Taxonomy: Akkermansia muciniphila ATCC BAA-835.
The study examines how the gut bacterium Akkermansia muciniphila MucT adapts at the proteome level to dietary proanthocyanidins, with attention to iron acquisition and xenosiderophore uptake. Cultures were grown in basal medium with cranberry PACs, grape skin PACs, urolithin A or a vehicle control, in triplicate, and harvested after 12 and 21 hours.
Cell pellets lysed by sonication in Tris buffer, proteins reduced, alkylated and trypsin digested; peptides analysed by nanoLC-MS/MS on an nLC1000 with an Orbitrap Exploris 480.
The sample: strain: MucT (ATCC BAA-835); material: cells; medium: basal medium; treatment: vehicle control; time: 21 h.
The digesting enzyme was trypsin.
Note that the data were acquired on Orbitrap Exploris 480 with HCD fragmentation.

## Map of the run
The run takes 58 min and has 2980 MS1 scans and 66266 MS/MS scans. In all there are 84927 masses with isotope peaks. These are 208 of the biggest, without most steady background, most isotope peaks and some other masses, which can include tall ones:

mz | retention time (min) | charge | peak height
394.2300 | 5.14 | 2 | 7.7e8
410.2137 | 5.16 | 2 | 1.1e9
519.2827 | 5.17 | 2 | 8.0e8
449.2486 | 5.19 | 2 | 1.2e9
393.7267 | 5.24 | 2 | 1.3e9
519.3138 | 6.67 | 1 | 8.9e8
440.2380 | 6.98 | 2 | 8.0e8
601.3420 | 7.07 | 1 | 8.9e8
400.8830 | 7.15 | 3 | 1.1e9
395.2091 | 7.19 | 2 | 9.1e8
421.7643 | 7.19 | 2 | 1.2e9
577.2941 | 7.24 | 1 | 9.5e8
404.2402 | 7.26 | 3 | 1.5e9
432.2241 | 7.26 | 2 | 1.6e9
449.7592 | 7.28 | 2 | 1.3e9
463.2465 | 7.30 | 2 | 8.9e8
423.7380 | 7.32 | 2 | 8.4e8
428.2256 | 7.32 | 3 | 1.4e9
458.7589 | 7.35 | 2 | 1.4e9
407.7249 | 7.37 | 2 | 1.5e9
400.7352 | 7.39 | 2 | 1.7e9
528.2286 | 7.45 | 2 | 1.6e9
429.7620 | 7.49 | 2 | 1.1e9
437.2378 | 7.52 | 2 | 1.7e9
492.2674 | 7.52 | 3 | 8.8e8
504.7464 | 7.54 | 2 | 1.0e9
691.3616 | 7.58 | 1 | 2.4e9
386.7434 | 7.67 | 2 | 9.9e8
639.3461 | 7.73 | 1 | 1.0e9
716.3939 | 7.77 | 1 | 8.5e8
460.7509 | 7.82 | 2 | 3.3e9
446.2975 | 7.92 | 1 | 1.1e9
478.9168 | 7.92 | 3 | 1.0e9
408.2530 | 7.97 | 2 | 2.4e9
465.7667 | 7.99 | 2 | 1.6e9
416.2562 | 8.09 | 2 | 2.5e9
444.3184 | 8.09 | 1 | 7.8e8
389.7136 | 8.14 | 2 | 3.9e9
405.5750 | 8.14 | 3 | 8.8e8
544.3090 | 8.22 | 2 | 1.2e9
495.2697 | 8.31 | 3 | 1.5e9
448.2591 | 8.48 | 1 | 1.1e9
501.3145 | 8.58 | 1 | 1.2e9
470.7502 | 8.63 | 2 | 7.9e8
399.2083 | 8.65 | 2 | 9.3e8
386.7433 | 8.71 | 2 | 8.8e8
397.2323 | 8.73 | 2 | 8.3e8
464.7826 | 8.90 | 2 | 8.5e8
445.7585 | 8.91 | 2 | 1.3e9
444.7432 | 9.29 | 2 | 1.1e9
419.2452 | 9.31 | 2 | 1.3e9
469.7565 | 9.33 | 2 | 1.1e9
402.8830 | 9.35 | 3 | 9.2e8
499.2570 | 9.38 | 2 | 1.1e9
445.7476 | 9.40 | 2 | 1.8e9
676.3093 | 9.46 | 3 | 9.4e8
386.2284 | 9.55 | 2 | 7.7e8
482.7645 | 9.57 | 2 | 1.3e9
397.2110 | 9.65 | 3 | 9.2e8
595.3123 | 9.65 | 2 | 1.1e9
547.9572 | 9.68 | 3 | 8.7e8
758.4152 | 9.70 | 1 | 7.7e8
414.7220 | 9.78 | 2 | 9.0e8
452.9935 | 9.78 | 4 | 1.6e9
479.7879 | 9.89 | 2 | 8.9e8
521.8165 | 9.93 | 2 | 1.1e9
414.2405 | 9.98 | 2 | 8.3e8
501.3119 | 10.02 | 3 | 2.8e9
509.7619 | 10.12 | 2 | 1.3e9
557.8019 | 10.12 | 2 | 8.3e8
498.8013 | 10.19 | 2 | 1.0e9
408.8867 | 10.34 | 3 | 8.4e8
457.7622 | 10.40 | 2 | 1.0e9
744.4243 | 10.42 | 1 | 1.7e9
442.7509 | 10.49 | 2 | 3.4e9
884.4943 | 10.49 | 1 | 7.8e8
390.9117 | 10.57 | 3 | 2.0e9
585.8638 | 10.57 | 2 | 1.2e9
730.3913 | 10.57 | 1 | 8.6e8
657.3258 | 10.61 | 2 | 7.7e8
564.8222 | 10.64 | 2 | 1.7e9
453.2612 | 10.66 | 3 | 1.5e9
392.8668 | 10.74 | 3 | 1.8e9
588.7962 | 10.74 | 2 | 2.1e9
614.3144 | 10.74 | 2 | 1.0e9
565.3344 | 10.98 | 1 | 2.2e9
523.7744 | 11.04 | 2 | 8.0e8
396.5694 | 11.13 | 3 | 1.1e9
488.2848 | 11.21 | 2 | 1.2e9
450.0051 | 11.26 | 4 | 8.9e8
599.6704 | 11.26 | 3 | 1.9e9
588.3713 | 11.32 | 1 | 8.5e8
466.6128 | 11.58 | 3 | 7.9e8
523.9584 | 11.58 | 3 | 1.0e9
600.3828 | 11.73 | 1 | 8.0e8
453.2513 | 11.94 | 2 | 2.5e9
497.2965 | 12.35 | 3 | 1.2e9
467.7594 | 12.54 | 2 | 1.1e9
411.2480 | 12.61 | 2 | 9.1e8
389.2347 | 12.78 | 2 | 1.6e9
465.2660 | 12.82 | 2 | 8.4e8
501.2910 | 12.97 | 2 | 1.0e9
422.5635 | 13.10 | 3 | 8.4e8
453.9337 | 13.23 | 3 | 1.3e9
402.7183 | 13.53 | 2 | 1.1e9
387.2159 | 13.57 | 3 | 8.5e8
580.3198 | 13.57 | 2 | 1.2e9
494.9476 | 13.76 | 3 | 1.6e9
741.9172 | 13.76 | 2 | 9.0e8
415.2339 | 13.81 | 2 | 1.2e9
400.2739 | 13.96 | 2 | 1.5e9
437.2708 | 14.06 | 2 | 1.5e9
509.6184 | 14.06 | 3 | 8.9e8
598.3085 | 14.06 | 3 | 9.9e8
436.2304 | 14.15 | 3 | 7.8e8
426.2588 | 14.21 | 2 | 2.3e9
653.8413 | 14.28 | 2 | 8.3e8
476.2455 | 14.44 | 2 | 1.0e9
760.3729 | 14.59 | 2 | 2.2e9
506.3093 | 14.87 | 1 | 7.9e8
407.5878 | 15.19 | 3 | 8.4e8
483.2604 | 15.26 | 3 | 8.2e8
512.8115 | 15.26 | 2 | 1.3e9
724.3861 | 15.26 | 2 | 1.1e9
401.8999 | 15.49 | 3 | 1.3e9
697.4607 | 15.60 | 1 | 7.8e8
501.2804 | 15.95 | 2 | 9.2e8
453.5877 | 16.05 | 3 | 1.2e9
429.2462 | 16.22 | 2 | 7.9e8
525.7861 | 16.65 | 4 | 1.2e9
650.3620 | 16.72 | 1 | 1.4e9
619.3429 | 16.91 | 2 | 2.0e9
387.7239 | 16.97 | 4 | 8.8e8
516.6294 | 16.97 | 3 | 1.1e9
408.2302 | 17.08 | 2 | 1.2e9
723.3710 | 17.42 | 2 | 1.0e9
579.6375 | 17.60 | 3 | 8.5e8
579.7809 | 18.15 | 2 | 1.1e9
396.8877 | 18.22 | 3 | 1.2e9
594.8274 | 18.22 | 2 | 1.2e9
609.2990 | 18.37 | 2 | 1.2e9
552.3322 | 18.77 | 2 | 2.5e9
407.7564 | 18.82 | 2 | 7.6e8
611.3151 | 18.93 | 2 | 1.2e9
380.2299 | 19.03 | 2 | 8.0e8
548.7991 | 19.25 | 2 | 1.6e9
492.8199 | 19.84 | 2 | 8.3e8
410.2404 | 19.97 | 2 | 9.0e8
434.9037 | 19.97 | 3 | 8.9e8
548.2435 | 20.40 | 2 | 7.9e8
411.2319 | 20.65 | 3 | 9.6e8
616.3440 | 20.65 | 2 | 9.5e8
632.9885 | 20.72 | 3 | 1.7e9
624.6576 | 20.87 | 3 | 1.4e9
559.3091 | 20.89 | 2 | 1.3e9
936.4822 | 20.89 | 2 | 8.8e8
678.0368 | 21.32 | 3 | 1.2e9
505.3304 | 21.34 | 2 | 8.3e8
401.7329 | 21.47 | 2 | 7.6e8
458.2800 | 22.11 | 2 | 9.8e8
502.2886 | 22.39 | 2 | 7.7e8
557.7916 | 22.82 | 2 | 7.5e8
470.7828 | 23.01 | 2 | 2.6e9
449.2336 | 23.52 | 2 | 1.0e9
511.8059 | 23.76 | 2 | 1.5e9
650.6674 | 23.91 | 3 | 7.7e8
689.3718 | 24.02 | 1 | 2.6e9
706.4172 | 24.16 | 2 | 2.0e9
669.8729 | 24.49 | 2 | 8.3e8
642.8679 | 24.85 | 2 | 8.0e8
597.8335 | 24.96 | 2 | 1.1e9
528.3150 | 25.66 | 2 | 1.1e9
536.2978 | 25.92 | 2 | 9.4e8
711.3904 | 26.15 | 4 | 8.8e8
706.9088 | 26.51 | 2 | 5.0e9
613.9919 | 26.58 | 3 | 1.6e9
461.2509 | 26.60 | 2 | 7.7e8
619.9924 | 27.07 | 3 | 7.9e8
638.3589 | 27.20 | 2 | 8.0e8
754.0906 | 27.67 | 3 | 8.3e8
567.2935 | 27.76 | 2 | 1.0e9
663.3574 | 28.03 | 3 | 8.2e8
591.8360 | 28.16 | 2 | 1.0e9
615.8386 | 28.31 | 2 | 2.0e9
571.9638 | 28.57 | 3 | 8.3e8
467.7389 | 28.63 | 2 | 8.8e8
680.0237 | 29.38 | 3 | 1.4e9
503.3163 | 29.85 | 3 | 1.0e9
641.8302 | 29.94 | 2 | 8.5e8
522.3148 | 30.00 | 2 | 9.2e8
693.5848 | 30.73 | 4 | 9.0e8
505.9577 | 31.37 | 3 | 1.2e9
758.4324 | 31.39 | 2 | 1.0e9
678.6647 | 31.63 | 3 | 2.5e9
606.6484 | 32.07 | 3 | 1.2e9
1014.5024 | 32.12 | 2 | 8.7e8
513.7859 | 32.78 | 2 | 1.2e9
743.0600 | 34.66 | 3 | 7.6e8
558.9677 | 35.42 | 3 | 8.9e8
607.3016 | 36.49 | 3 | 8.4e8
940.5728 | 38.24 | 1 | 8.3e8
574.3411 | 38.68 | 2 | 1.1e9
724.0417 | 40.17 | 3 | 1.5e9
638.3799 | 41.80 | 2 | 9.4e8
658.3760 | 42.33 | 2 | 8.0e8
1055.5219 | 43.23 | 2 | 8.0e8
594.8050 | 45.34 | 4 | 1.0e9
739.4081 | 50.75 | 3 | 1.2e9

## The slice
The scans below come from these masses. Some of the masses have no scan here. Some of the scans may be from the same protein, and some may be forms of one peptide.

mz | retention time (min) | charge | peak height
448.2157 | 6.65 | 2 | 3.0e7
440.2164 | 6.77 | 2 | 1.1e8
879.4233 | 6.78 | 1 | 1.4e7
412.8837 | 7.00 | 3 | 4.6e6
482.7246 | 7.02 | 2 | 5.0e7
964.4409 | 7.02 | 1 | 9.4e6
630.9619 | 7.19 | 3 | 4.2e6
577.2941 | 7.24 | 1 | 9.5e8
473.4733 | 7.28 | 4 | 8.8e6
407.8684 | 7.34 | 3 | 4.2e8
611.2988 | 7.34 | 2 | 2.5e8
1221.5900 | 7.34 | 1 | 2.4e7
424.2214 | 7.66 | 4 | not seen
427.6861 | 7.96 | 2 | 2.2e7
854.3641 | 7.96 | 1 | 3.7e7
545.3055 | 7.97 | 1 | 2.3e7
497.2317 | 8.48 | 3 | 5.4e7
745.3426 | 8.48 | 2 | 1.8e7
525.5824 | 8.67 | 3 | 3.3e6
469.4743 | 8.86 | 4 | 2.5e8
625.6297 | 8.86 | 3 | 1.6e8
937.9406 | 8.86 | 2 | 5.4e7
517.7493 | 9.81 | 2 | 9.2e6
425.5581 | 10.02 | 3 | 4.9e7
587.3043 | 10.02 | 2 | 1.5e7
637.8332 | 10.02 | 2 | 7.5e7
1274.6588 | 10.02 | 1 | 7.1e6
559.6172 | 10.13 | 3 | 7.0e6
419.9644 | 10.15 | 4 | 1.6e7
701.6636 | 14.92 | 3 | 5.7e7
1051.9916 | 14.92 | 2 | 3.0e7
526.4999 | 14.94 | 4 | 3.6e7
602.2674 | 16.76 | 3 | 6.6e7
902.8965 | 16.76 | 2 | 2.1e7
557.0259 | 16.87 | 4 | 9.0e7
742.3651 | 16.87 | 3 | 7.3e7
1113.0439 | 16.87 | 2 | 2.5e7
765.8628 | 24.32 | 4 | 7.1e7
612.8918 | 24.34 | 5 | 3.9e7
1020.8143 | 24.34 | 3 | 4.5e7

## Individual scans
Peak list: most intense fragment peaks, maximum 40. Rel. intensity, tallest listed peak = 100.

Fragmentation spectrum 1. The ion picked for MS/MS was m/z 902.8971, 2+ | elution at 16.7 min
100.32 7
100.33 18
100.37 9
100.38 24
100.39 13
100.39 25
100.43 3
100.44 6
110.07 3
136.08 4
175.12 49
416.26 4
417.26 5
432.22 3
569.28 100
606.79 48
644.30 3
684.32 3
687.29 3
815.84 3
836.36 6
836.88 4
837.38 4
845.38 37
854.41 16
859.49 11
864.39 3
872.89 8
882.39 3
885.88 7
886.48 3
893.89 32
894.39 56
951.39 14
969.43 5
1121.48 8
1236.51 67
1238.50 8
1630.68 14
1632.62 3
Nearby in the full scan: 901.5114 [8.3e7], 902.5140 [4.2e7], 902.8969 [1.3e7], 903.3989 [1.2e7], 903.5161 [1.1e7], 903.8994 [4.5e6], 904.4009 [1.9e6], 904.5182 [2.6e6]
Explained peaks: 175.12 y1 | 432.22 y4 | 569.28 y5 | 684.32 y6 | 854.41 y8 | 969.43 y9 | 606.79 y11++ | 845.38 y15++ | 836.36 b7 | 951.39 b8 | 1121.48 b10 | 1236.51 b11 | 687.29 b12++ | 1630.68 b15 | 815.84 b15++ | 837.38 y8-NH3 | 893.89 precursor-H2O++ | 894.39 precursor-NH3++ | 110.07 imm(H) | 136.08 imm(Y)
Top candidate: DAYQDSRDAVDHAADR (confidence 0.99)

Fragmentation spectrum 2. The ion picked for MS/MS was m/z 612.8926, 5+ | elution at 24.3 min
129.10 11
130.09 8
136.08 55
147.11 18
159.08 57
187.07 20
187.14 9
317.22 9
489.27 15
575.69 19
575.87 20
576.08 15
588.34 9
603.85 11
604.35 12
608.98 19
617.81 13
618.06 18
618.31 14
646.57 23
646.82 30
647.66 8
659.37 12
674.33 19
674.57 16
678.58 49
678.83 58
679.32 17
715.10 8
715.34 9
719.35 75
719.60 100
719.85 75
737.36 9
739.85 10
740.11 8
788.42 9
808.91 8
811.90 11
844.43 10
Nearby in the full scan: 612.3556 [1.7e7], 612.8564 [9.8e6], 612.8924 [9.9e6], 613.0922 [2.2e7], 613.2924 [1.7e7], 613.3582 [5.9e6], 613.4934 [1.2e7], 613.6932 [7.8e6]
Explained peaks: 147.11 y1 | 317.22 y3 | 489.27 y5 | 588.34 y6 | 659.37 y7 | 788.42 y8 | 808.91 y16++ | 844.43 y17++ | 608.98 y18+++ | 187.07 b2 | 129.10 y1-H2O | 130.09 y1-NH3 | 159.08 a2 | 136.08 imm(Y)
Top candidate: DAYQDSRDAVDHAADRTADKAEAVGDAVK (confidence 0.90)

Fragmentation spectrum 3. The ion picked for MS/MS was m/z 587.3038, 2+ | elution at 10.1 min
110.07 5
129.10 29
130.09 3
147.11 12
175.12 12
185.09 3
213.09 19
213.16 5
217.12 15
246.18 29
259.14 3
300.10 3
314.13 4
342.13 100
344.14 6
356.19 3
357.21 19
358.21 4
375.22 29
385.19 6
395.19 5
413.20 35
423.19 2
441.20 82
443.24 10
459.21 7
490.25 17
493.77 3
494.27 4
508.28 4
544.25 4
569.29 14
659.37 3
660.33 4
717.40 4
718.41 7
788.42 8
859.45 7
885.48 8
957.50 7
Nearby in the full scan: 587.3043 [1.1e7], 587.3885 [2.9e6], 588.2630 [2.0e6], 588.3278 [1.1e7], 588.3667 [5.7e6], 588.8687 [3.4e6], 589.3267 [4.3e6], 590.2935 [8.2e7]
Compared with scan 2, the neutral mass is about 1886.83 Da lighter. Recurring here: scan 2's y1, y7 and y8.
Explained peaks: 147.11 y1 | 246.18 y2 | 659.37 y7 | 788.42 y8 | 859.45 y9 | 494.27 y10++ | 129.10 y1-H2O | 130.09 y1-NH3
Top candidate: ADKAEAVGDAVK (confidence 0.85) or something unlisted (confidence 0.15)

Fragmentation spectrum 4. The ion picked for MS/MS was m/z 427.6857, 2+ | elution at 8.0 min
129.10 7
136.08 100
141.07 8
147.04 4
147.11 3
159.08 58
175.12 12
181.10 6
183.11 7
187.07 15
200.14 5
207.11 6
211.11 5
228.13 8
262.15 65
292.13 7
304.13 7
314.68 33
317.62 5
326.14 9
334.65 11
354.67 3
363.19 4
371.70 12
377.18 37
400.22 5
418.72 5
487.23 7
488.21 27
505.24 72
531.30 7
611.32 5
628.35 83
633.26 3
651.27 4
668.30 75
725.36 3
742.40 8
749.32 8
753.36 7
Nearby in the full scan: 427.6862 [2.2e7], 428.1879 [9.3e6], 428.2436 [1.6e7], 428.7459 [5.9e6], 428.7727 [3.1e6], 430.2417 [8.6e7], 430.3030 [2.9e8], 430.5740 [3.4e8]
Explained peaks: 175.12 y1 | 262.15 y2 | 377.18 y3 | 505.24 y4 | 668.30 y5 | 334.65 y5++ | 187.07 b2 | 487.23 y4-H2O | 488.21 y4-NH3 | 651.27 y5-NH3 | 326.14 y5-NH3++ | 159.08 a2 | 292.13 int. YQ | 136.08 imm(Y)
Top candidate: DAYQDSR (confidence 0.99)

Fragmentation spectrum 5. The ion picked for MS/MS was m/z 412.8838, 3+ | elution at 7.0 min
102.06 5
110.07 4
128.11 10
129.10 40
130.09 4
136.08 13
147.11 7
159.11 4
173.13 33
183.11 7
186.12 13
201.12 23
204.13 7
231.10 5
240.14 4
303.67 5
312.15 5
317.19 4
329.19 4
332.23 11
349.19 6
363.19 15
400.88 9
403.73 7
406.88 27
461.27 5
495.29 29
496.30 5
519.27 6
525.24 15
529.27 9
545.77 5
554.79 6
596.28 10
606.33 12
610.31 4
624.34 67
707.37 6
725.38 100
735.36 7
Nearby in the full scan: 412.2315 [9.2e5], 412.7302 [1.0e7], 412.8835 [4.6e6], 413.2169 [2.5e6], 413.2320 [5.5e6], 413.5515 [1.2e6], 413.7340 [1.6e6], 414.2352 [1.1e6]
Explained peaks: 147.11 y1 | 204.13 y2 | 332.23 y3 | 461.27 y4 | 624.34 y5 | 519.27 y9++ | 554.79 y10++ | 545.77 b10++ | 129.10 y1-H2O | 130.09 y1-NH3 | 186.12 y2-H2O | 606.33 y5-H2O | 303.67 y5-H2O++ | 525.24 b5-NH3 | 596.28 b6-NH3 | 406.88 precursor-H2O+++ | 102.06 imm(E) | 136.08 imm(Y)
Top candidate: QAARDAYEKGK (confidence 0.99)

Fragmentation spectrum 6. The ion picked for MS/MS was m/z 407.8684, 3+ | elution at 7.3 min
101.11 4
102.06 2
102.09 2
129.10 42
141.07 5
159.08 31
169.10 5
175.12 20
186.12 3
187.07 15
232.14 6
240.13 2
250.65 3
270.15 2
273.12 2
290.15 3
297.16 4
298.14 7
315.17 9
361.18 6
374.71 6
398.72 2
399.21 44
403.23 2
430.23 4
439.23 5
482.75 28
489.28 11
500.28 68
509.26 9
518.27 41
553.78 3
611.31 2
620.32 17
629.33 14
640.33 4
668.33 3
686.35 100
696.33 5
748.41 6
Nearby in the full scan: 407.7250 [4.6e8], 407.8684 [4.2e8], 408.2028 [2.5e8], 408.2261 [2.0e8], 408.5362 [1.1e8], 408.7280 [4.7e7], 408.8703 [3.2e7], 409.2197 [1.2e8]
Explained peaks: 175.12 y1 | 232.14 y2 | 361.18 y3 | 489.28 y4 | 620.32 y5 | 748.41 y6 | 374.71 y6++ | 439.23 y7++ | 482.75 y8++ | 518.27 y9++ | 553.78 y10++ | 187.07 b2 | 430.23 y7-H2O++ | 509.26 y9-H2O++ | 159.08 a2 | 101.11 imm(K) | 102.06 imm(E)
Top candidate: DAASEKMKEGR (confidence 0.99)
Likely co-fragmented peptide: KGEPIDR (2+, m/z 407.73): 186.12 b2 | 290.15 y2 | 315.17 b3 | 403.23 y3 | 500.28 y4 | 629.33 y5 | 640.33 b6 | 686.35 y6

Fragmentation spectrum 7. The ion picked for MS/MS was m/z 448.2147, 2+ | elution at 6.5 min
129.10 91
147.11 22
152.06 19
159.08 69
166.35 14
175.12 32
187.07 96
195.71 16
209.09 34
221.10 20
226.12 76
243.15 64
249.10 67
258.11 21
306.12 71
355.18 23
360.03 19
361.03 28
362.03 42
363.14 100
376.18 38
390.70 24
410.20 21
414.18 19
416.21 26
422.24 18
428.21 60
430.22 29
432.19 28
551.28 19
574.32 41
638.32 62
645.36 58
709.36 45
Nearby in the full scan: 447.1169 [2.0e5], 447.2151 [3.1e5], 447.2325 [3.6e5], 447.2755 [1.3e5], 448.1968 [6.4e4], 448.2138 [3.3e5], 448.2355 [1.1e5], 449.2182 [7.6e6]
Relative to scan 6, this peptide measures about 326.17 Da lighter. Shared peaks include scan 6's b2. Moved by the same mass, divided by the ion's charge: that scan's y6 to 422.24 (y3 here), y9++ to 355.18 (y6++ here), y10++ to 390.70 (y7++ here).
Explained peaks: 147.11 y1 | 422.24 y3 | 551.28 y4 | 638.32 y5 | 709.36 y6 | 355.18 y6++ | 390.70 y7++ | 187.07 b2 | 258.11 b3 | 129.10 y1-H2O | 574.32 y5-CH4SO | 645.36 y6-CH4SO | 159.08 a2 | 416.21 precursor-CH4SO++
Top candidate: DAASEKM[Oxidation]K (confidence 0.99)

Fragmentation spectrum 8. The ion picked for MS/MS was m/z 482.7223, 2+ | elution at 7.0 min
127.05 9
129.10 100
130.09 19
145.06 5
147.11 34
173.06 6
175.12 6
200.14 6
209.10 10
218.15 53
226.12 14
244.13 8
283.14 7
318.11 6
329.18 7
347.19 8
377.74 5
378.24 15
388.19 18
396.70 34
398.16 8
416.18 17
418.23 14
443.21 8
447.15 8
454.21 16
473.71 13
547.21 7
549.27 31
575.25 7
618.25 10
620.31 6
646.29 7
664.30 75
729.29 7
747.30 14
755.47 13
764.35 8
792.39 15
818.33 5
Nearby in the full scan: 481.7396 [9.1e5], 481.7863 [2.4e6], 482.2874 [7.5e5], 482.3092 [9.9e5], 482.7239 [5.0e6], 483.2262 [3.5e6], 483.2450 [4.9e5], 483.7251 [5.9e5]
Explained peaks: 147.11 y1 | 218.15 y2 | 347.19 y3 | 418.23 y4 | 549.27 y5 | 664.30 y6 | 792.39 y7 | 396.70 y7++ | 454.21 y8++ | 173.06 b2 | 416.18 b4 | 547.21 b5 | 618.25 b6 | 747.30 b7 | 818.33 b8 | 129.10 y1-H2O | 130.09 y1-NH3 | 200.14 y2-H2O | 329.18 y3-H2O | 646.29 y6-H2O | 388.19 y7-NH3++ | 283.14 b3-H2O | 398.16 b4-H2O | 729.29 b7-H2O | 145.06 a2 | 244.13 int. DK | 318.11 int. DMA | 447.15 int. DMAE
Top candidate: GDKDMAEAK (confidence 0.90)

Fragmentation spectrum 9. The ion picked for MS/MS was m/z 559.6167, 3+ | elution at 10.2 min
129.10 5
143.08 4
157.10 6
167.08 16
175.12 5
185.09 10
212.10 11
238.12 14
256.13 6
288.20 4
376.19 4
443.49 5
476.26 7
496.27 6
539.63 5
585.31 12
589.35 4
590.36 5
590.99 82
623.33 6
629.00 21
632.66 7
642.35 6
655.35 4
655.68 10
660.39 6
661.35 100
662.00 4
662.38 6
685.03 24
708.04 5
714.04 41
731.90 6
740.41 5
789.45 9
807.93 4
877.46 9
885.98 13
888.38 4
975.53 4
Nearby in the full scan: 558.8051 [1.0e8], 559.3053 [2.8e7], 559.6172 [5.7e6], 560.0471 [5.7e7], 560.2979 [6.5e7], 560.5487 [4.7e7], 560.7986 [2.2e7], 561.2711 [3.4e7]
Explained peaks: 175.12 y1 | 661.35 y6 | 789.45 y7 | 888.38 b8
Top candidate: [Gln->pyro-Glu]-QAARDAYEKGKETAR (confidence 0.60) or something unlisted (confidence 0.40)

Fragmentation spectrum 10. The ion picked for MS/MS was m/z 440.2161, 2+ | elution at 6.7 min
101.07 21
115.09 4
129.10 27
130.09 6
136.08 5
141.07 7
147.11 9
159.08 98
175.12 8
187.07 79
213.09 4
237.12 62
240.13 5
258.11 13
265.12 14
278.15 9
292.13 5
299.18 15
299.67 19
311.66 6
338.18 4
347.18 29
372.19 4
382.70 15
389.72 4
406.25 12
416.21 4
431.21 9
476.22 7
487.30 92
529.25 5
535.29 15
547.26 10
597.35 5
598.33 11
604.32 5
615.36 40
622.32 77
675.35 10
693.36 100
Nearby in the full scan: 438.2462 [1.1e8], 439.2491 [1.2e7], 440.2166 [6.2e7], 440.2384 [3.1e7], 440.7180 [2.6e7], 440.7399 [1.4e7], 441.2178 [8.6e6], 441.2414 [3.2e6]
Relative to scan 7, this peptide measures about 16.00 Da lighter. Recurring here: that scan's b2, b3 and y1. Moved by the same mass, divided by the ion's charge: scan 7's y3 to 406.25, y4 to 535.29, y5 to 622.32, y6 to 693.36, y6++ to 347.18.
Explained peaks: 147.11 y1 | 278.15 y2 | 406.25 y3 | 535.29 y4 | 622.32 y5 | 311.66 y5++ | 693.36 y6 | 347.18 y6++ | 382.70 y7++ | 187.07 b2 | 258.11 b3 | 129.10 y1-H2O | 130.09 y1-NH3 | 604.32 y5-H2O | 675.35 y6-H2O | 338.18 y6-H2O++ | 159.08 a2 | 431.21 precursor-H2O++ | 416.21 int. ASEK | 476.22 int. SEKM
Top candidate: DAASEKMK (confidence 0.99)

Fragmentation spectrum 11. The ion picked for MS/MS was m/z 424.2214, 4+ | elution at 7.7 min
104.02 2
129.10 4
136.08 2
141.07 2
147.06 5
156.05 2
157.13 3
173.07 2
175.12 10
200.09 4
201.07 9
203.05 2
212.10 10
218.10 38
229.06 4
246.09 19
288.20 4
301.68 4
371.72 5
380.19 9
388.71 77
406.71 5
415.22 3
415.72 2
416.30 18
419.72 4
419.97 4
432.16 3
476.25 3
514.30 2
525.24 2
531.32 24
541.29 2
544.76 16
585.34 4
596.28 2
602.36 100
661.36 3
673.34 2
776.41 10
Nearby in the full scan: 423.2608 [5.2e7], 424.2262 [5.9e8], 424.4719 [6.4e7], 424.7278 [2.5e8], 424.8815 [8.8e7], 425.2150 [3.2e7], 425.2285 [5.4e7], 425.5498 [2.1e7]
Explained peaks: 175.12 y1 | 476.25 y4 | 661.36 y6 | 541.29 y9++ | 525.24 b5-NH3 | 596.28 b6-NH3 | 419.72 precursor-H2O++++ | 419.97 precursor-NH3++++ | 136.08 imm(Y)
Top candidate: QAARDAYEKGKETAR (confidence 0.90)

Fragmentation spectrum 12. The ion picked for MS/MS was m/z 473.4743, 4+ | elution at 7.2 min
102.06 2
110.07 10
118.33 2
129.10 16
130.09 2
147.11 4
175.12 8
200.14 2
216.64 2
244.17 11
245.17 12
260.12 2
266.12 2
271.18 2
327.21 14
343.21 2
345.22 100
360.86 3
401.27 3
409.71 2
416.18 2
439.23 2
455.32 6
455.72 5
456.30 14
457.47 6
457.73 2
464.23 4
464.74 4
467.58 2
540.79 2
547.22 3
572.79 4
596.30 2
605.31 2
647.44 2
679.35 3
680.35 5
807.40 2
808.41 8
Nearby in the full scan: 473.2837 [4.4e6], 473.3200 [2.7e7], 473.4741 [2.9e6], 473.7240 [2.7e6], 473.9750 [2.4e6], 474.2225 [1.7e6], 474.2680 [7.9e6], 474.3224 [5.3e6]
Against scan 8, this peptide measures about 926.44 Da heavier. Shared peaks include scan 8's b4, b5 and y1.
Explained peaks: 147.11 y1 | 679.35 y6 | 572.79 y10++ | 416.18 b4 | 547.22 b5 | 129.10 y1-H2O | 130.09 y1-NH3 | 200.14 y2-H2O | 540.79 y10-CH4SO++ | 457.47 precursor-CH4SO++++ | 102.06 imm(E) | 110.07 imm(H) | 457.73 precursor-CH4SO++++ M+1
Top candidate: GDKDMAEAKEHM[Oxidation]KEGAK (confidence 0.90)

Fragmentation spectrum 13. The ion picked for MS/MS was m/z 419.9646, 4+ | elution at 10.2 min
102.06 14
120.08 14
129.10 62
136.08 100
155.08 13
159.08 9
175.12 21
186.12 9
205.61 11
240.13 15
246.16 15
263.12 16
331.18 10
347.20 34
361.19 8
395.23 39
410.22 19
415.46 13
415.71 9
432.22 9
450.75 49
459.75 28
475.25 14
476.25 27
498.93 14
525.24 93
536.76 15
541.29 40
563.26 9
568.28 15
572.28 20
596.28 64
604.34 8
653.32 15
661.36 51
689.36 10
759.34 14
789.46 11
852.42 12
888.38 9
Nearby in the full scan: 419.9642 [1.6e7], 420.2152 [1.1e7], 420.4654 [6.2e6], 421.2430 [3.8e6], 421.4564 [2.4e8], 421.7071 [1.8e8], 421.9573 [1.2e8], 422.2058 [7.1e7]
Compared with scan 11, the neutral mass is about 17.03 Da lighter. Shared peaks include that scan's y1, y4, y6 and y9++.
Explained peaks: 175.12 y1 | 246.16 y2 | 347.20 y3 | 476.25 y4 | 604.34 y5 | 661.36 y6 | 331.18 y6++ | 789.46 y7 | 395.23 y7++ | 459.75 y8++ | 541.29 y9++ | 361.19 y9+++ | 475.25 y12+++ | 498.93 y13+++ | 410.22 b4 | 205.61 b4++ | 525.24 b5 | 263.12 b5++ | 596.28 b6 | 759.34 b7 | 888.38 b8 | 450.75 y8-H2O++ | 155.08 a2 | 568.28 a6 | 415.46 precursor-H2O++++ | 415.71 precursor-NH3++++ | 186.12 int. KG | 102.06 imm(E) | 136.08 imm(Y)
Top candidate: [Gln->pyro-Glu]-QAARDAYEKGKETAR (confidence 0.99)

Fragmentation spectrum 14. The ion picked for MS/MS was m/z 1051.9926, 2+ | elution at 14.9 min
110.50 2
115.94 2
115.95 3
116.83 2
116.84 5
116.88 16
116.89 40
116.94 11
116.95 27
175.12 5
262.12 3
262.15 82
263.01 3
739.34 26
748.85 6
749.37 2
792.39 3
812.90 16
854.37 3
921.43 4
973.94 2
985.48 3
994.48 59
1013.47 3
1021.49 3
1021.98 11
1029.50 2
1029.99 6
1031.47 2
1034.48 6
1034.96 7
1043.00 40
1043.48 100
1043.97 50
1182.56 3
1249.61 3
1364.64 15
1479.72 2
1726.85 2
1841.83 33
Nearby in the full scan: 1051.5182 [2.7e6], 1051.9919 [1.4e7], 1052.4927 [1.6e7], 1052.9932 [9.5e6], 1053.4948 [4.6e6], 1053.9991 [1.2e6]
Explained peaks: 175.12 y1 | 262.15 y2 | 739.34 y6 | 854.37 y7 | 812.90 y14++ | 994.48 y17++ | 792.39 b7 | 921.43 b8 | 1249.61 b11 | 1364.64 b12 | 1841.83 b16 | 985.48 y17-H2O++ | 1043.48 precursor-NH3++
Top candidate: DAYEKGKETARDAYQDSR (confidence 0.99)

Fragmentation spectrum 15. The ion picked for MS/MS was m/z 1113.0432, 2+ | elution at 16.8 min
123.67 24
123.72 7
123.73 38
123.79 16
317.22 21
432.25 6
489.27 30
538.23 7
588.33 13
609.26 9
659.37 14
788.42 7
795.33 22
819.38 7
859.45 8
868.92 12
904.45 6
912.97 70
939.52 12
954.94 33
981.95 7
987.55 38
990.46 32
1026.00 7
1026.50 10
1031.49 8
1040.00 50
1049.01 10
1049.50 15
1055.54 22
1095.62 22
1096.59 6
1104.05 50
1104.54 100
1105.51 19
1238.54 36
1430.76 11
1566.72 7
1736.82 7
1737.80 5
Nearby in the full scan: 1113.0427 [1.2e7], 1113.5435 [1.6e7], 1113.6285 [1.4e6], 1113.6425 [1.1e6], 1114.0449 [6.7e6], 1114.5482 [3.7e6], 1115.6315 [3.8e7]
Compared with scan 2, this peptide measures about 835.35 Da lighter. Recurring here: scan 2's y3, y5, y6, y7 and y8.
Explained peaks: 317.22 y3 | 432.25 y4 | 489.27 y5 | 588.33 y6 | 659.37 y7 | 788.42 y8 | 859.45 y9 | 987.55 y10 | 1430.76 y14 | 912.97 y18++ | 1055.54 y21++ | 538.23 b5 | 609.26 b6 | 795.33 b8 | 1238.54 b12 | 1566.72 b15 | 819.38 b16++ | 1736.82 b17 | 868.92 b17++ | 954.94 b19++ | 990.46 b20++ | 1040.00 b21++ | 904.45 y18-NH3++ | 981.95 b20-NH3++ | 1031.49 b21-NH3++ | 1104.54 precursor-NH3++
Top candidate: DAVDHAADRTADKAEAVGDAVK (confidence 0.99)

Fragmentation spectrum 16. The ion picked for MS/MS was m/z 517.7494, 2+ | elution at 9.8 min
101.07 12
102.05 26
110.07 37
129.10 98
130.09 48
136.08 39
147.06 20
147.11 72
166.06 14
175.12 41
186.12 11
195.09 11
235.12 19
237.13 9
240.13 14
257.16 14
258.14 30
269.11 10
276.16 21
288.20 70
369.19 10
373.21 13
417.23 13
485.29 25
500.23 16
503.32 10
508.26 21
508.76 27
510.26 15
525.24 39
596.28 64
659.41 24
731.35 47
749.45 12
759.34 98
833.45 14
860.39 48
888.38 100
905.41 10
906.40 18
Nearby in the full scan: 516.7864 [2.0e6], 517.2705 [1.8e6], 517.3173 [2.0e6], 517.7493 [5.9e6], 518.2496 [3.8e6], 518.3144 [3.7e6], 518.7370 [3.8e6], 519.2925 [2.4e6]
Compared with scan 13, the neutral mass is about 642.35 Da lighter. The peaks in common include that scan's b5, b6, b7 and b8. Moved by the same mass: scan 13's y7 to 147.11 (y1 here).
Explained peaks: 147.11 y1 | 276.16 y2 | 510.26 y4 | 525.24 b5 | 596.28 b6 | 759.34 b7 | 888.38 b8 | 129.10 y1-H2O | 130.09 y1-NH3 | 258.14 y2-H2O | 731.35 a7 | 860.39 a8 | 101.07 imm(Q) | 102.05 imm(E) | 136.08 imm(Y)
Top candidate: [Gln->pyro-Glu]-QAARDAYEK (confidence 0.99)

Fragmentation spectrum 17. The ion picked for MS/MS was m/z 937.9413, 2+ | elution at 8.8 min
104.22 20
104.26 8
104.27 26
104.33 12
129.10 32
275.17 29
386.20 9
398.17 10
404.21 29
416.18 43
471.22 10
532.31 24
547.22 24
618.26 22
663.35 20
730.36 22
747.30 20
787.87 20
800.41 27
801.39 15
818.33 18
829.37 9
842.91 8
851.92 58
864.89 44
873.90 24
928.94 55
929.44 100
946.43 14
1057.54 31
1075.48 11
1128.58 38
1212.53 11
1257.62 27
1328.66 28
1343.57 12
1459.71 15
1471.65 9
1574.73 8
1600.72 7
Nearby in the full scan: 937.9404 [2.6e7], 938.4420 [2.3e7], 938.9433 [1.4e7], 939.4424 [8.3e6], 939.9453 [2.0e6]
Against scan 12, this peptide measures about 16.00 Da lighter. Recurring here: scan 12's b4 and b5. Shifted by that mass: scan 12's y6 to 663.35.
Explained peaks: 275.17 y3 | 404.21 y4 | 532.31 y5 | 663.35 y6 | 800.41 y7 | 1057.54 y9 | 1128.58 y10 | 1257.62 y11 | 1328.66 y12 | 1459.71 y13 | 730.36 y13++ | 1574.73 y14 | 787.87 y14++ | 851.92 y15++ | 416.18 b4 | 547.22 b5 | 618.26 b6 | 747.30 b7 | 818.33 b8 | 946.43 b9 | 1075.48 b10 | 1212.53 b11 | 1343.57 b12 | 1471.65 b13 | 1600.72 b14 | 829.37 b15++ | 864.89 b16++ | 129.10 y1-H2O | 386.20 y4-H2O | 842.91 y15-H2O++ | 398.17 b4-H2O | 928.94 precursor-H2O++ | 929.44 precursor-H2O++ M+1
Top candidate: GDKDMAEAKEHMKEGAK (confidence 0.99)

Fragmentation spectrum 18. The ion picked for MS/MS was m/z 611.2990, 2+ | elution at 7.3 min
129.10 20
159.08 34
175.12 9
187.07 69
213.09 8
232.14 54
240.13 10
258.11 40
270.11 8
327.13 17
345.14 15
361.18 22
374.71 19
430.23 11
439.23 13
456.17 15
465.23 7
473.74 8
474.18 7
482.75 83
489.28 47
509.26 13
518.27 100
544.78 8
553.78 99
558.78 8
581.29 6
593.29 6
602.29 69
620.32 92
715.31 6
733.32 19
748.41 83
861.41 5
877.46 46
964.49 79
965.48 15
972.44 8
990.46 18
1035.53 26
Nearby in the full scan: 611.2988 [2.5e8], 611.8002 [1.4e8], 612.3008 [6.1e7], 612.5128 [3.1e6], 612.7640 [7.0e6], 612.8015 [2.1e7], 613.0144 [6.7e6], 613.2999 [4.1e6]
Same neutral mass as scan 6, in a different charge state and at about the same time. The peaks in common include scan 6's y4, y5, y6, y6++, y7++, y8++, y9++ and y10++.
Explained peaks: 175.12 y1 | 232.14 y2 | 361.18 y3 | 489.28 y4 | 620.32 y5 | 748.41 y6 | 374.71 y6++ | 877.46 y7 | 439.23 y7++ | 964.49 y8 | 482.75 y8++ | 1035.53 y9 | 518.27 y9++ | 553.78 y10++ | 187.07 b2 | 258.11 b3 | 345.14 b4 | 474.18 b5 | 733.32 b7 | 861.41 b8 | 990.46 b9 | 430.23 y7-H2O++ | 473.74 y8-H2O++ | 509.26 y9-H2O++ | 544.78 y10-H2O++ | 327.13 b4-H2O | 456.17 b5-H2O | 715.31 b7-H2O | 972.44 b9-H2O | 159.08 a2 | 602.29 precursor-H2O++
Top candidate: DAASEKMKEGR (confidence 0.99)

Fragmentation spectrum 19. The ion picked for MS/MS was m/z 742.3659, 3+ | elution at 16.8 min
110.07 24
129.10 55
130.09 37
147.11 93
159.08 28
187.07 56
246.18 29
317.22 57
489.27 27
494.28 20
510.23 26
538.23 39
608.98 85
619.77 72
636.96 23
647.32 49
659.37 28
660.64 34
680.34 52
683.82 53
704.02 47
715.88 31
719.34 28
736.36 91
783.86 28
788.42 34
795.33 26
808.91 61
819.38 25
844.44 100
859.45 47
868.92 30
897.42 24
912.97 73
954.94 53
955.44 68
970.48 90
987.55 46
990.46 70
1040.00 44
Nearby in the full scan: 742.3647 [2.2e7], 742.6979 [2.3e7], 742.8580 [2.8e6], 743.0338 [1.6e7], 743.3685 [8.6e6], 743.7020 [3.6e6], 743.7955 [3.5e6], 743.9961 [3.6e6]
The same neutral mass as scan 15, in a different charge state and at about the same time. Shared peaks include scan 15's b21++, y3, y5, y7, y8, y9, y10 and y18++.
Explained peaks: 147.11 y1 | 246.18 y2 | 317.22 y3 | 489.27 y5 | 659.37 y7 | 788.42 y8 | 859.45 y9 | 987.55 y10 | 494.28 y10++ | 715.88 y14++ | 808.91 y16++ | 844.44 y17++ | 912.97 y18++ | 970.48 y19++ | 647.32 y19+++ | 680.34 y20+++ | 704.02 y21+++ | 187.07 b2 | 538.23 b5 | 795.33 b8 | 619.77 b12++ | 683.82 b13++ | 719.34 b14++ | 783.86 b15++ | 819.38 b16++ | 868.92 b17++ | 897.42 b18++ | 954.94 b19++ | 990.46 b20++ | 1040.00 b21++ | 129.10 y1-H2O | 130.09 y1-NH3 | 159.08 a2 | 510.23 a5 | 736.36 precursor-H2O+++ | 110.07 imm(H) | 955.44 b19++ M+1
Top candidate: DAVDHAADRTADKAEAVGDAVK (confidence 0.99)

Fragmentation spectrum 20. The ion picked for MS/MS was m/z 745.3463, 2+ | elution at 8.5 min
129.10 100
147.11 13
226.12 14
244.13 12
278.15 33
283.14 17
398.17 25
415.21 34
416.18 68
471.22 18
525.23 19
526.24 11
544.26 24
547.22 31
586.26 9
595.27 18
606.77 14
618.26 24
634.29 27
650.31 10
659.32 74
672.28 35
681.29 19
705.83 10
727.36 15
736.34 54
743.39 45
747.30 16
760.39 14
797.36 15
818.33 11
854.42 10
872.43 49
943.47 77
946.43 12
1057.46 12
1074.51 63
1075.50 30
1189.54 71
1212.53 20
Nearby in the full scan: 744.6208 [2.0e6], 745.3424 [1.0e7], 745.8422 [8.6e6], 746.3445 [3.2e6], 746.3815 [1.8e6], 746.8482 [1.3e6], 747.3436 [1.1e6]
Against scan 17, the neutral mass is about 385.19 Da lighter. Shared peaks include that scan's b4, b5, b6, b7, b8, b9 and b11. Shifted by that mass: that scan's y6 to 278.15 (y2 here), y7 to 415.21 (y3 here), y10 to 743.39 (y6 here), y11 to 872.43 (y7 here), y12 to 943.47 (y8 here).
Explained peaks: 147.11 y1 | 278.15 y2 | 415.21 y3 | 544.26 y4 | 743.39 y6 | 872.43 y7 | 943.47 y8 | 1074.51 y9 | 1189.54 y10 | 595.27 y10++ | 659.32 y11++ | 416.18 b4 | 547.22 b5 | 618.26 b6 | 747.30 b7 | 818.33 b8 | 946.43 b9 | 1212.53 b11 | 606.77 b11++ | 129.10 y1-H2O | 526.24 y4-H2O | 854.42 y7-H2O | 586.26 y10-H2O++ | 650.31 y11-H2O++ | 283.14 b3-H2O | 398.17 b4-H2O | 1057.46 b10-H2O | 736.34 precursor-H2O++ | 244.13 int. DK
Top candidate: GDKDMAEAKEHMK (confidence 0.99)

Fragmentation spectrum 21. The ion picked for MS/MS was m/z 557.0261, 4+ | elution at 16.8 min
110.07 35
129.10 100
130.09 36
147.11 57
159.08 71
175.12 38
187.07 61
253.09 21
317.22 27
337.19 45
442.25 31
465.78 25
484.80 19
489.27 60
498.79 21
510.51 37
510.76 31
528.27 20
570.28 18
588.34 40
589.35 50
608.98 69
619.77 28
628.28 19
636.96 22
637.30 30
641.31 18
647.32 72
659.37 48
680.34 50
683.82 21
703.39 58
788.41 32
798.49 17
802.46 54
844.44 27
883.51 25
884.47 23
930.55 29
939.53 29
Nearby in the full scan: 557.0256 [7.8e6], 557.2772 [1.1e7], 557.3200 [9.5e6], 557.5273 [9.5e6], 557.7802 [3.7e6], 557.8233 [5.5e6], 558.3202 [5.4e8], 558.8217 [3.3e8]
Same neutral mass as scan 19, in a different charge state and at about the same time. Shared peaks include scan 19's y1, y3, y5, y7, y8, y17++, y19+++ and y20+++.
Explained peaks: 147.11 y1 | 317.22 y3 | 489.27 y5 | 588.34 y6 | 659.37 y7 | 788.41 y8 | 844.44 y17++ | 608.98 y18+++ | 647.32 y19+++ | 680.34 y20+++ | 510.51 y20++++ | 528.27 y21++++ | 187.07 b2 | 619.77 b12++ | 683.82 b13++ | 636.96 b19+++ | 129.10 y1-H2O | 130.09 y1-NH3 | 159.08 a2 | 253.09 int. DH | 110.07 imm(H) | 510.76 y20++++ M+1 | 637.30 b19+++ M+1
Top candidate: DAVDHAADRTADKAEAVGDAVK (confidence 0.99)

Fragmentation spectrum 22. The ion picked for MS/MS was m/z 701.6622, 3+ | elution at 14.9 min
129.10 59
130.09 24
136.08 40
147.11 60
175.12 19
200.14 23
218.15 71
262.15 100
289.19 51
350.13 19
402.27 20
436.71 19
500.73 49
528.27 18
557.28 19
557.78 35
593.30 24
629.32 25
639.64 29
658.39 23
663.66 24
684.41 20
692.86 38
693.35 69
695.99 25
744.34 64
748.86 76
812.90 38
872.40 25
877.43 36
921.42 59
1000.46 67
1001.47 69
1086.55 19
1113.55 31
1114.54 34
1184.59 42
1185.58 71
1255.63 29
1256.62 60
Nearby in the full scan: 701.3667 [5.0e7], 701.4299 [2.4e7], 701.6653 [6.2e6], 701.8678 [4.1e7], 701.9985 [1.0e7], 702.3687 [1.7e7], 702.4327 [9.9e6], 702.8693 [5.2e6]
Same neutral mass as scan 14, in a different charge state and at about the same time. Shared peaks include that scan's y1, y2 and y14++.
Explained peaks: 175.12 y1 | 262.15 y2 | 748.86 y13++ | 812.90 y14++ | 877.43 y15++ | 639.64 y16+++ | 350.13 b3 | 695.99 precursor-NH3+++ | 136.08 imm(Y)
Top candidate: DAYEKGKETARDAYQDSR (confidence 0.90)
Likely co-fragmented peptide: RGQWTDQQLAAK (2+, m/z 701.37): 147.11 y1 | 218.15 y2 | 289.19 y3 | 402.27 y4 | 528.27 b4 | 629.32 b5 | 658.39 y6 | 744.34 b6 | 872.40 b7 | 1000.46 b8 | 1113.55 b9 | 1255.63 b11

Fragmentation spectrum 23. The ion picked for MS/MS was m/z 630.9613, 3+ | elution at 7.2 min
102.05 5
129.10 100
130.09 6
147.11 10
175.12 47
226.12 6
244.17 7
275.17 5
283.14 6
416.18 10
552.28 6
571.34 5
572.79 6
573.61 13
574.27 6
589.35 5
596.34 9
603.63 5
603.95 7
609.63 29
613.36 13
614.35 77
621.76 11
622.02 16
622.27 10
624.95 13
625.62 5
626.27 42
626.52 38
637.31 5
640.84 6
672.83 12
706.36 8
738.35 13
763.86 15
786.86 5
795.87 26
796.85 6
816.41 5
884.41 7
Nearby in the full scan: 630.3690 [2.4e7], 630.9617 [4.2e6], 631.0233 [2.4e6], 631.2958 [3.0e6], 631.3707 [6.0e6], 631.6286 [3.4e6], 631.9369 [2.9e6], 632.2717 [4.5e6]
Same neutral mass as scan 12, in a different charge state and at about the same time. Shared peaks include scan 12's b4, y1 and y10++.
Explained peaks: 147.11 y1 | 275.17 y3 | 816.41 y7 | 572.79 y10++ | 637.31 y11++ | 672.83 y12++ | 738.35 y13++ | 795.87 y14++ | 573.61 y15+++ | 416.18 b4 | 129.10 y1-H2O | 130.09 y1-NH3 | 640.84 y12-CH4SO++ | 706.36 y13-CH4SO++ | 763.86 y14-CH4SO++ | 786.86 y14-H2O++ | 283.14 b3-H2O | 609.63 precursor-CH4SO+++ | 624.95 precursor-H2O+++ | 102.05 imm(E)
Top candidate: GDKDMAEAKEHM[Oxidation]KEGAK (confidence 0.99)

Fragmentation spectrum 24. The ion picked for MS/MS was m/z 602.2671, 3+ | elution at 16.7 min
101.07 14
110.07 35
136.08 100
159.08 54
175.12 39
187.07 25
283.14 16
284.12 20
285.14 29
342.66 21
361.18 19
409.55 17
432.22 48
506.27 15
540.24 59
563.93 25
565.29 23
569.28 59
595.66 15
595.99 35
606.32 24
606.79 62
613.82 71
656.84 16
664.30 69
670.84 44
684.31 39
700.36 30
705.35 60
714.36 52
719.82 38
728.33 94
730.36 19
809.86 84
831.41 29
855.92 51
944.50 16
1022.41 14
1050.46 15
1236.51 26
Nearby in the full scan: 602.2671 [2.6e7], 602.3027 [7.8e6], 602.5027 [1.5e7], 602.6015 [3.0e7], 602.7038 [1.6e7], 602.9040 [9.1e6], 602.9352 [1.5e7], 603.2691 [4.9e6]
The same neutral mass as scan 1, in a different charge state and at about the same time. Recurring here: scan 1's b11, y1, y4, y5, y6 and y11++.
Explained peaks: 175.12 y1 | 361.18 y3 | 432.22 y4 | 569.28 y5 | 285.14 y5++ | 684.31 y6 | 342.66 y6++ | 606.79 y11++ | 664.30 y12++ | 728.33 y13++ | 809.86 y14++ | 540.24 y14+++ | 563.93 y15+++ | 187.07 b2 | 1022.41 b9 | 1236.51 b11 | 719.82 y13-NH3++ | 159.08 a2 | 101.07 imm(Q) | 110.07 imm(H) | 136.08 imm(Y)
Top candidate: DAYQDSRDAVDHAADR (confidence 0.99)

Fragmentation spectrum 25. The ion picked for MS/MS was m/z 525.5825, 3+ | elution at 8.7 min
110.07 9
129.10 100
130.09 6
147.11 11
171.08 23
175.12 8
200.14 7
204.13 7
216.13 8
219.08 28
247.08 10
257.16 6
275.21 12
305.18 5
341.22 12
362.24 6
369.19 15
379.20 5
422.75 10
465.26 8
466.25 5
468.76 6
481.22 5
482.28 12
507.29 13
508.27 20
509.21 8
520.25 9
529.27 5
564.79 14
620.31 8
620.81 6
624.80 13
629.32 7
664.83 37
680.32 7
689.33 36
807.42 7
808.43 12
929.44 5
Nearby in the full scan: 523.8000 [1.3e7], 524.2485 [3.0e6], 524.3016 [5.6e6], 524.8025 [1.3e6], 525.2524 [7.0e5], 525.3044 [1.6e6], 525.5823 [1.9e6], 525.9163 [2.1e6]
Explained peaks: 147.11 y1 | 929.44 y8 | 529.27 y9++ | 564.79 y10++ | 629.32 y11++ | 664.83 y12++ | 247.08 b2 | 129.10 y1-H2O | 130.09 y1-NH3 | 200.14 y2-H2O | 257.16 y3-H2O | 620.31 y11-H2O++ | 620.81 y11-NH3++ | 219.08 a2 | 110.07 imm(H)
Top candidate: DMAEAKEHMKEGAK (confidence 0.90)

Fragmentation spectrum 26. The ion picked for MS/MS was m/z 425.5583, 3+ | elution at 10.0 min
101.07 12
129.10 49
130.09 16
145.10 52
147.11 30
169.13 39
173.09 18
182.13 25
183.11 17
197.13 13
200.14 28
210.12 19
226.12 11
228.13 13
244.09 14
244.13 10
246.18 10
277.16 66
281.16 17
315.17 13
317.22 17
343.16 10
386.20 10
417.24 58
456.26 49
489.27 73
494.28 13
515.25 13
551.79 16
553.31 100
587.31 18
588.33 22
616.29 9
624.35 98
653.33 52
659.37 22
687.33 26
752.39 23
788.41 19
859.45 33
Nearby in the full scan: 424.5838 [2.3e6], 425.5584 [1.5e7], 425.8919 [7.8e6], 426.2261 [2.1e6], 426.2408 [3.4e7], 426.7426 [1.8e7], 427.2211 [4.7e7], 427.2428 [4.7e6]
Relative to scan 3, the neutral mass is about 101.06 Da heavier. The two peak together, so the shorter may have broken off the longer in the ion source. Shared peaks include that scan's y1, y2, y7, y8, y9 and y10++.
Explained peaks: 147.11 y1 | 246.18 y2 | 317.22 y3 | 489.27 y5 | 588.33 y6 | 659.37 y7 | 788.41 y8 | 859.45 y9 | 494.28 y10++ | 551.79 y11++ | 587.31 y12++ | 173.09 b2 | 244.13 b5++ | 616.29 b6 | 687.33 b7 | 515.25 b11++ | 129.10 y1-H2O | 130.09 y1-NH3 | 145.10 a2 | 228.13 int. AVG | 244.09 int. GDA | 315.17 int. ADK | 343.16 int. AVGD | 386.20 int. ADKA
Top candidate: TADKAEAVGDAVK (confidence 0.99)

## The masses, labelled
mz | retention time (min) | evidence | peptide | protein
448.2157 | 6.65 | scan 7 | DAASEKM[Oxidation]K | Late embryogenesis abundant protein (B2UQI0)
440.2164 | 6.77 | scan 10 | DAASEKMK | Late embryogenesis abundant protein (B2UQI0)
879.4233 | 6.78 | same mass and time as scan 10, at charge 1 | DAASEKMK | Late embryogenesis abundant protein (B2UQI0)
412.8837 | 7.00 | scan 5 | QAARDAYEKGK | Late embryogenesis abundant protein (B2UQI0)
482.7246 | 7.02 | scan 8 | GDKDMAEAK | Late embryogenesis abundant protein (B2UQI0)
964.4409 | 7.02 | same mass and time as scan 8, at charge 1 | GDKDMAEAK | Late embryogenesis abundant protein (B2UQI0)
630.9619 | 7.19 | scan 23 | GDKDMAEAKEHM[Oxidation]KEGAK | Late embryogenesis abundant protein (B2UQI0)
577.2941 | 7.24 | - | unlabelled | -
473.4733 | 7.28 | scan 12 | GDKDMAEAKEHM[Oxidation]KEGAK | Late embryogenesis abundant protein (B2UQI0)
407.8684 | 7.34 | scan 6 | DAASEKMKEGR | Late embryogenesis abundant protein (B2UQI0)
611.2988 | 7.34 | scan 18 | DAASEKMKEGR | Late embryogenesis abundant protein (B2UQI0)
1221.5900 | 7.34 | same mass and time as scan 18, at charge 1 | DAASEKMKEGR | Late embryogenesis abundant protein (B2UQI0)
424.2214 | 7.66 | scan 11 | QAARDAYEKGKETAR | Late embryogenesis abundant protein (B2UQI0)
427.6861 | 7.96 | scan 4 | DAYQDSR | Late embryogenesis abundant protein (B2UQI0)
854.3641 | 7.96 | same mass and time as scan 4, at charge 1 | DAYQDSR | Late embryogenesis abundant protein (B2UQI0)
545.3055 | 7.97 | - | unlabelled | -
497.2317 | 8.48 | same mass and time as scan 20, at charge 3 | GDKDMAEAKEHMK | Late embryogenesis abundant protein (B2UQI0)
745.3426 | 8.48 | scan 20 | GDKDMAEAKEHMK | Late embryogenesis abundant protein (B2UQI0)
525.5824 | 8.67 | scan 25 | DMAEAKEHMKEGAK | Late embryogenesis abundant protein (B2UQI0)
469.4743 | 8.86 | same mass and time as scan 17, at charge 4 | GDKDMAEAKEHMKEGAK | Late embryogenesis abundant protein (B2UQI0)
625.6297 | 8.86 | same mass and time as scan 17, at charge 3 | GDKDMAEAKEHMKEGAK | Late embryogenesis abundant protein (B2UQI0)
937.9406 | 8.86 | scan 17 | GDKDMAEAKEHMKEGAK | Late embryogenesis abundant protein (B2UQI0)
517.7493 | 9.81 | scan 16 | [Gln->pyro-Glu]-QAARDAYEK | Late embryogenesis abundant protein (B2UQI0)
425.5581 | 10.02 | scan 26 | TADKAEAVGDAVK | Late embryogenesis abundant protein (B2UQI0)
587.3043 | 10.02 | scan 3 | ADKAEAVGDAVK | Late embryogenesis abundant protein (B2UQI0)
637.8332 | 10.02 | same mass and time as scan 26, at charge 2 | TADKAEAVGDAVK | Late embryogenesis abundant protein (B2UQI0)
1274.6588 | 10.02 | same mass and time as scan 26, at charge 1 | TADKAEAVGDAVK | Late embryogenesis abundant protein (B2UQI0)
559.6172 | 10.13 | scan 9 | [Gln->pyro-Glu]-QAARDAYEKGKETAR (uncertain) | Late embryogenesis abundant protein (B2UQI0), if the peptide is right
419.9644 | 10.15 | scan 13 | [Gln->pyro-Glu]-QAARDAYEKGKETAR | Late embryogenesis abundant protein (B2UQI0)
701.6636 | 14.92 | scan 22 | DAYEKGKETARDAYQDSR | Late embryogenesis abundant protein (B2UQI0)
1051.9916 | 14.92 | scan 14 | DAYEKGKETARDAYQDSR | Late embryogenesis abundant protein (B2UQI0)
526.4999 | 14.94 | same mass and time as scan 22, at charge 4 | DAYEKGKETARDAYQDSR | Late embryogenesis abundant protein (B2UQI0)
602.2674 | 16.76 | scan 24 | DAYQDSRDAVDHAADR | Late embryogenesis abundant protein (B2UQI0)
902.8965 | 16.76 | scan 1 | DAYQDSRDAVDHAADR | Late embryogenesis abundant protein (B2UQI0)
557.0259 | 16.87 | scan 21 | DAVDHAADRTADKAEAVGDAVK | Late embryogenesis abundant protein (B2UQI0)
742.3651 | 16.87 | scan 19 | DAVDHAADRTADKAEAVGDAVK | Late embryogenesis abundant protein (B2UQI0)
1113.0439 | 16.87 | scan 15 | DAVDHAADRTADKAEAVGDAVK | Late embryogenesis abundant protein (B2UQI0)
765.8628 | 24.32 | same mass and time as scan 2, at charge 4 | DAYQDSRDAVDHAADRTADKAEAVGDAVK | Late embryogenesis abundant protein (B2UQI0)
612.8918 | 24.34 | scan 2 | DAYQDSRDAVDHAADRTADKAEAVGDAVK | Late embryogenesis abundant protein (B2UQI0)
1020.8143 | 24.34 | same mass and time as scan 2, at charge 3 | DAYQDSRDAVDHAADRTADKAEAVGDAVK | Late embryogenesis abundant protein (B2UQI0)

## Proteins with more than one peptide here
- Scans 1, 2, 3, 4, 5, 6, 7, 8, 10, 11, 12, 13, 14, 15, 16, 17, 18, 19, 20, 21, 22, 23, 24, 25 and 26: 16 peptides of Late embryogenesis abundant protein (Amuc_0882, B2UQI0). These scans cover residues 33-49 and 53-107 of its 109 residues. Scan 9 may belong here too.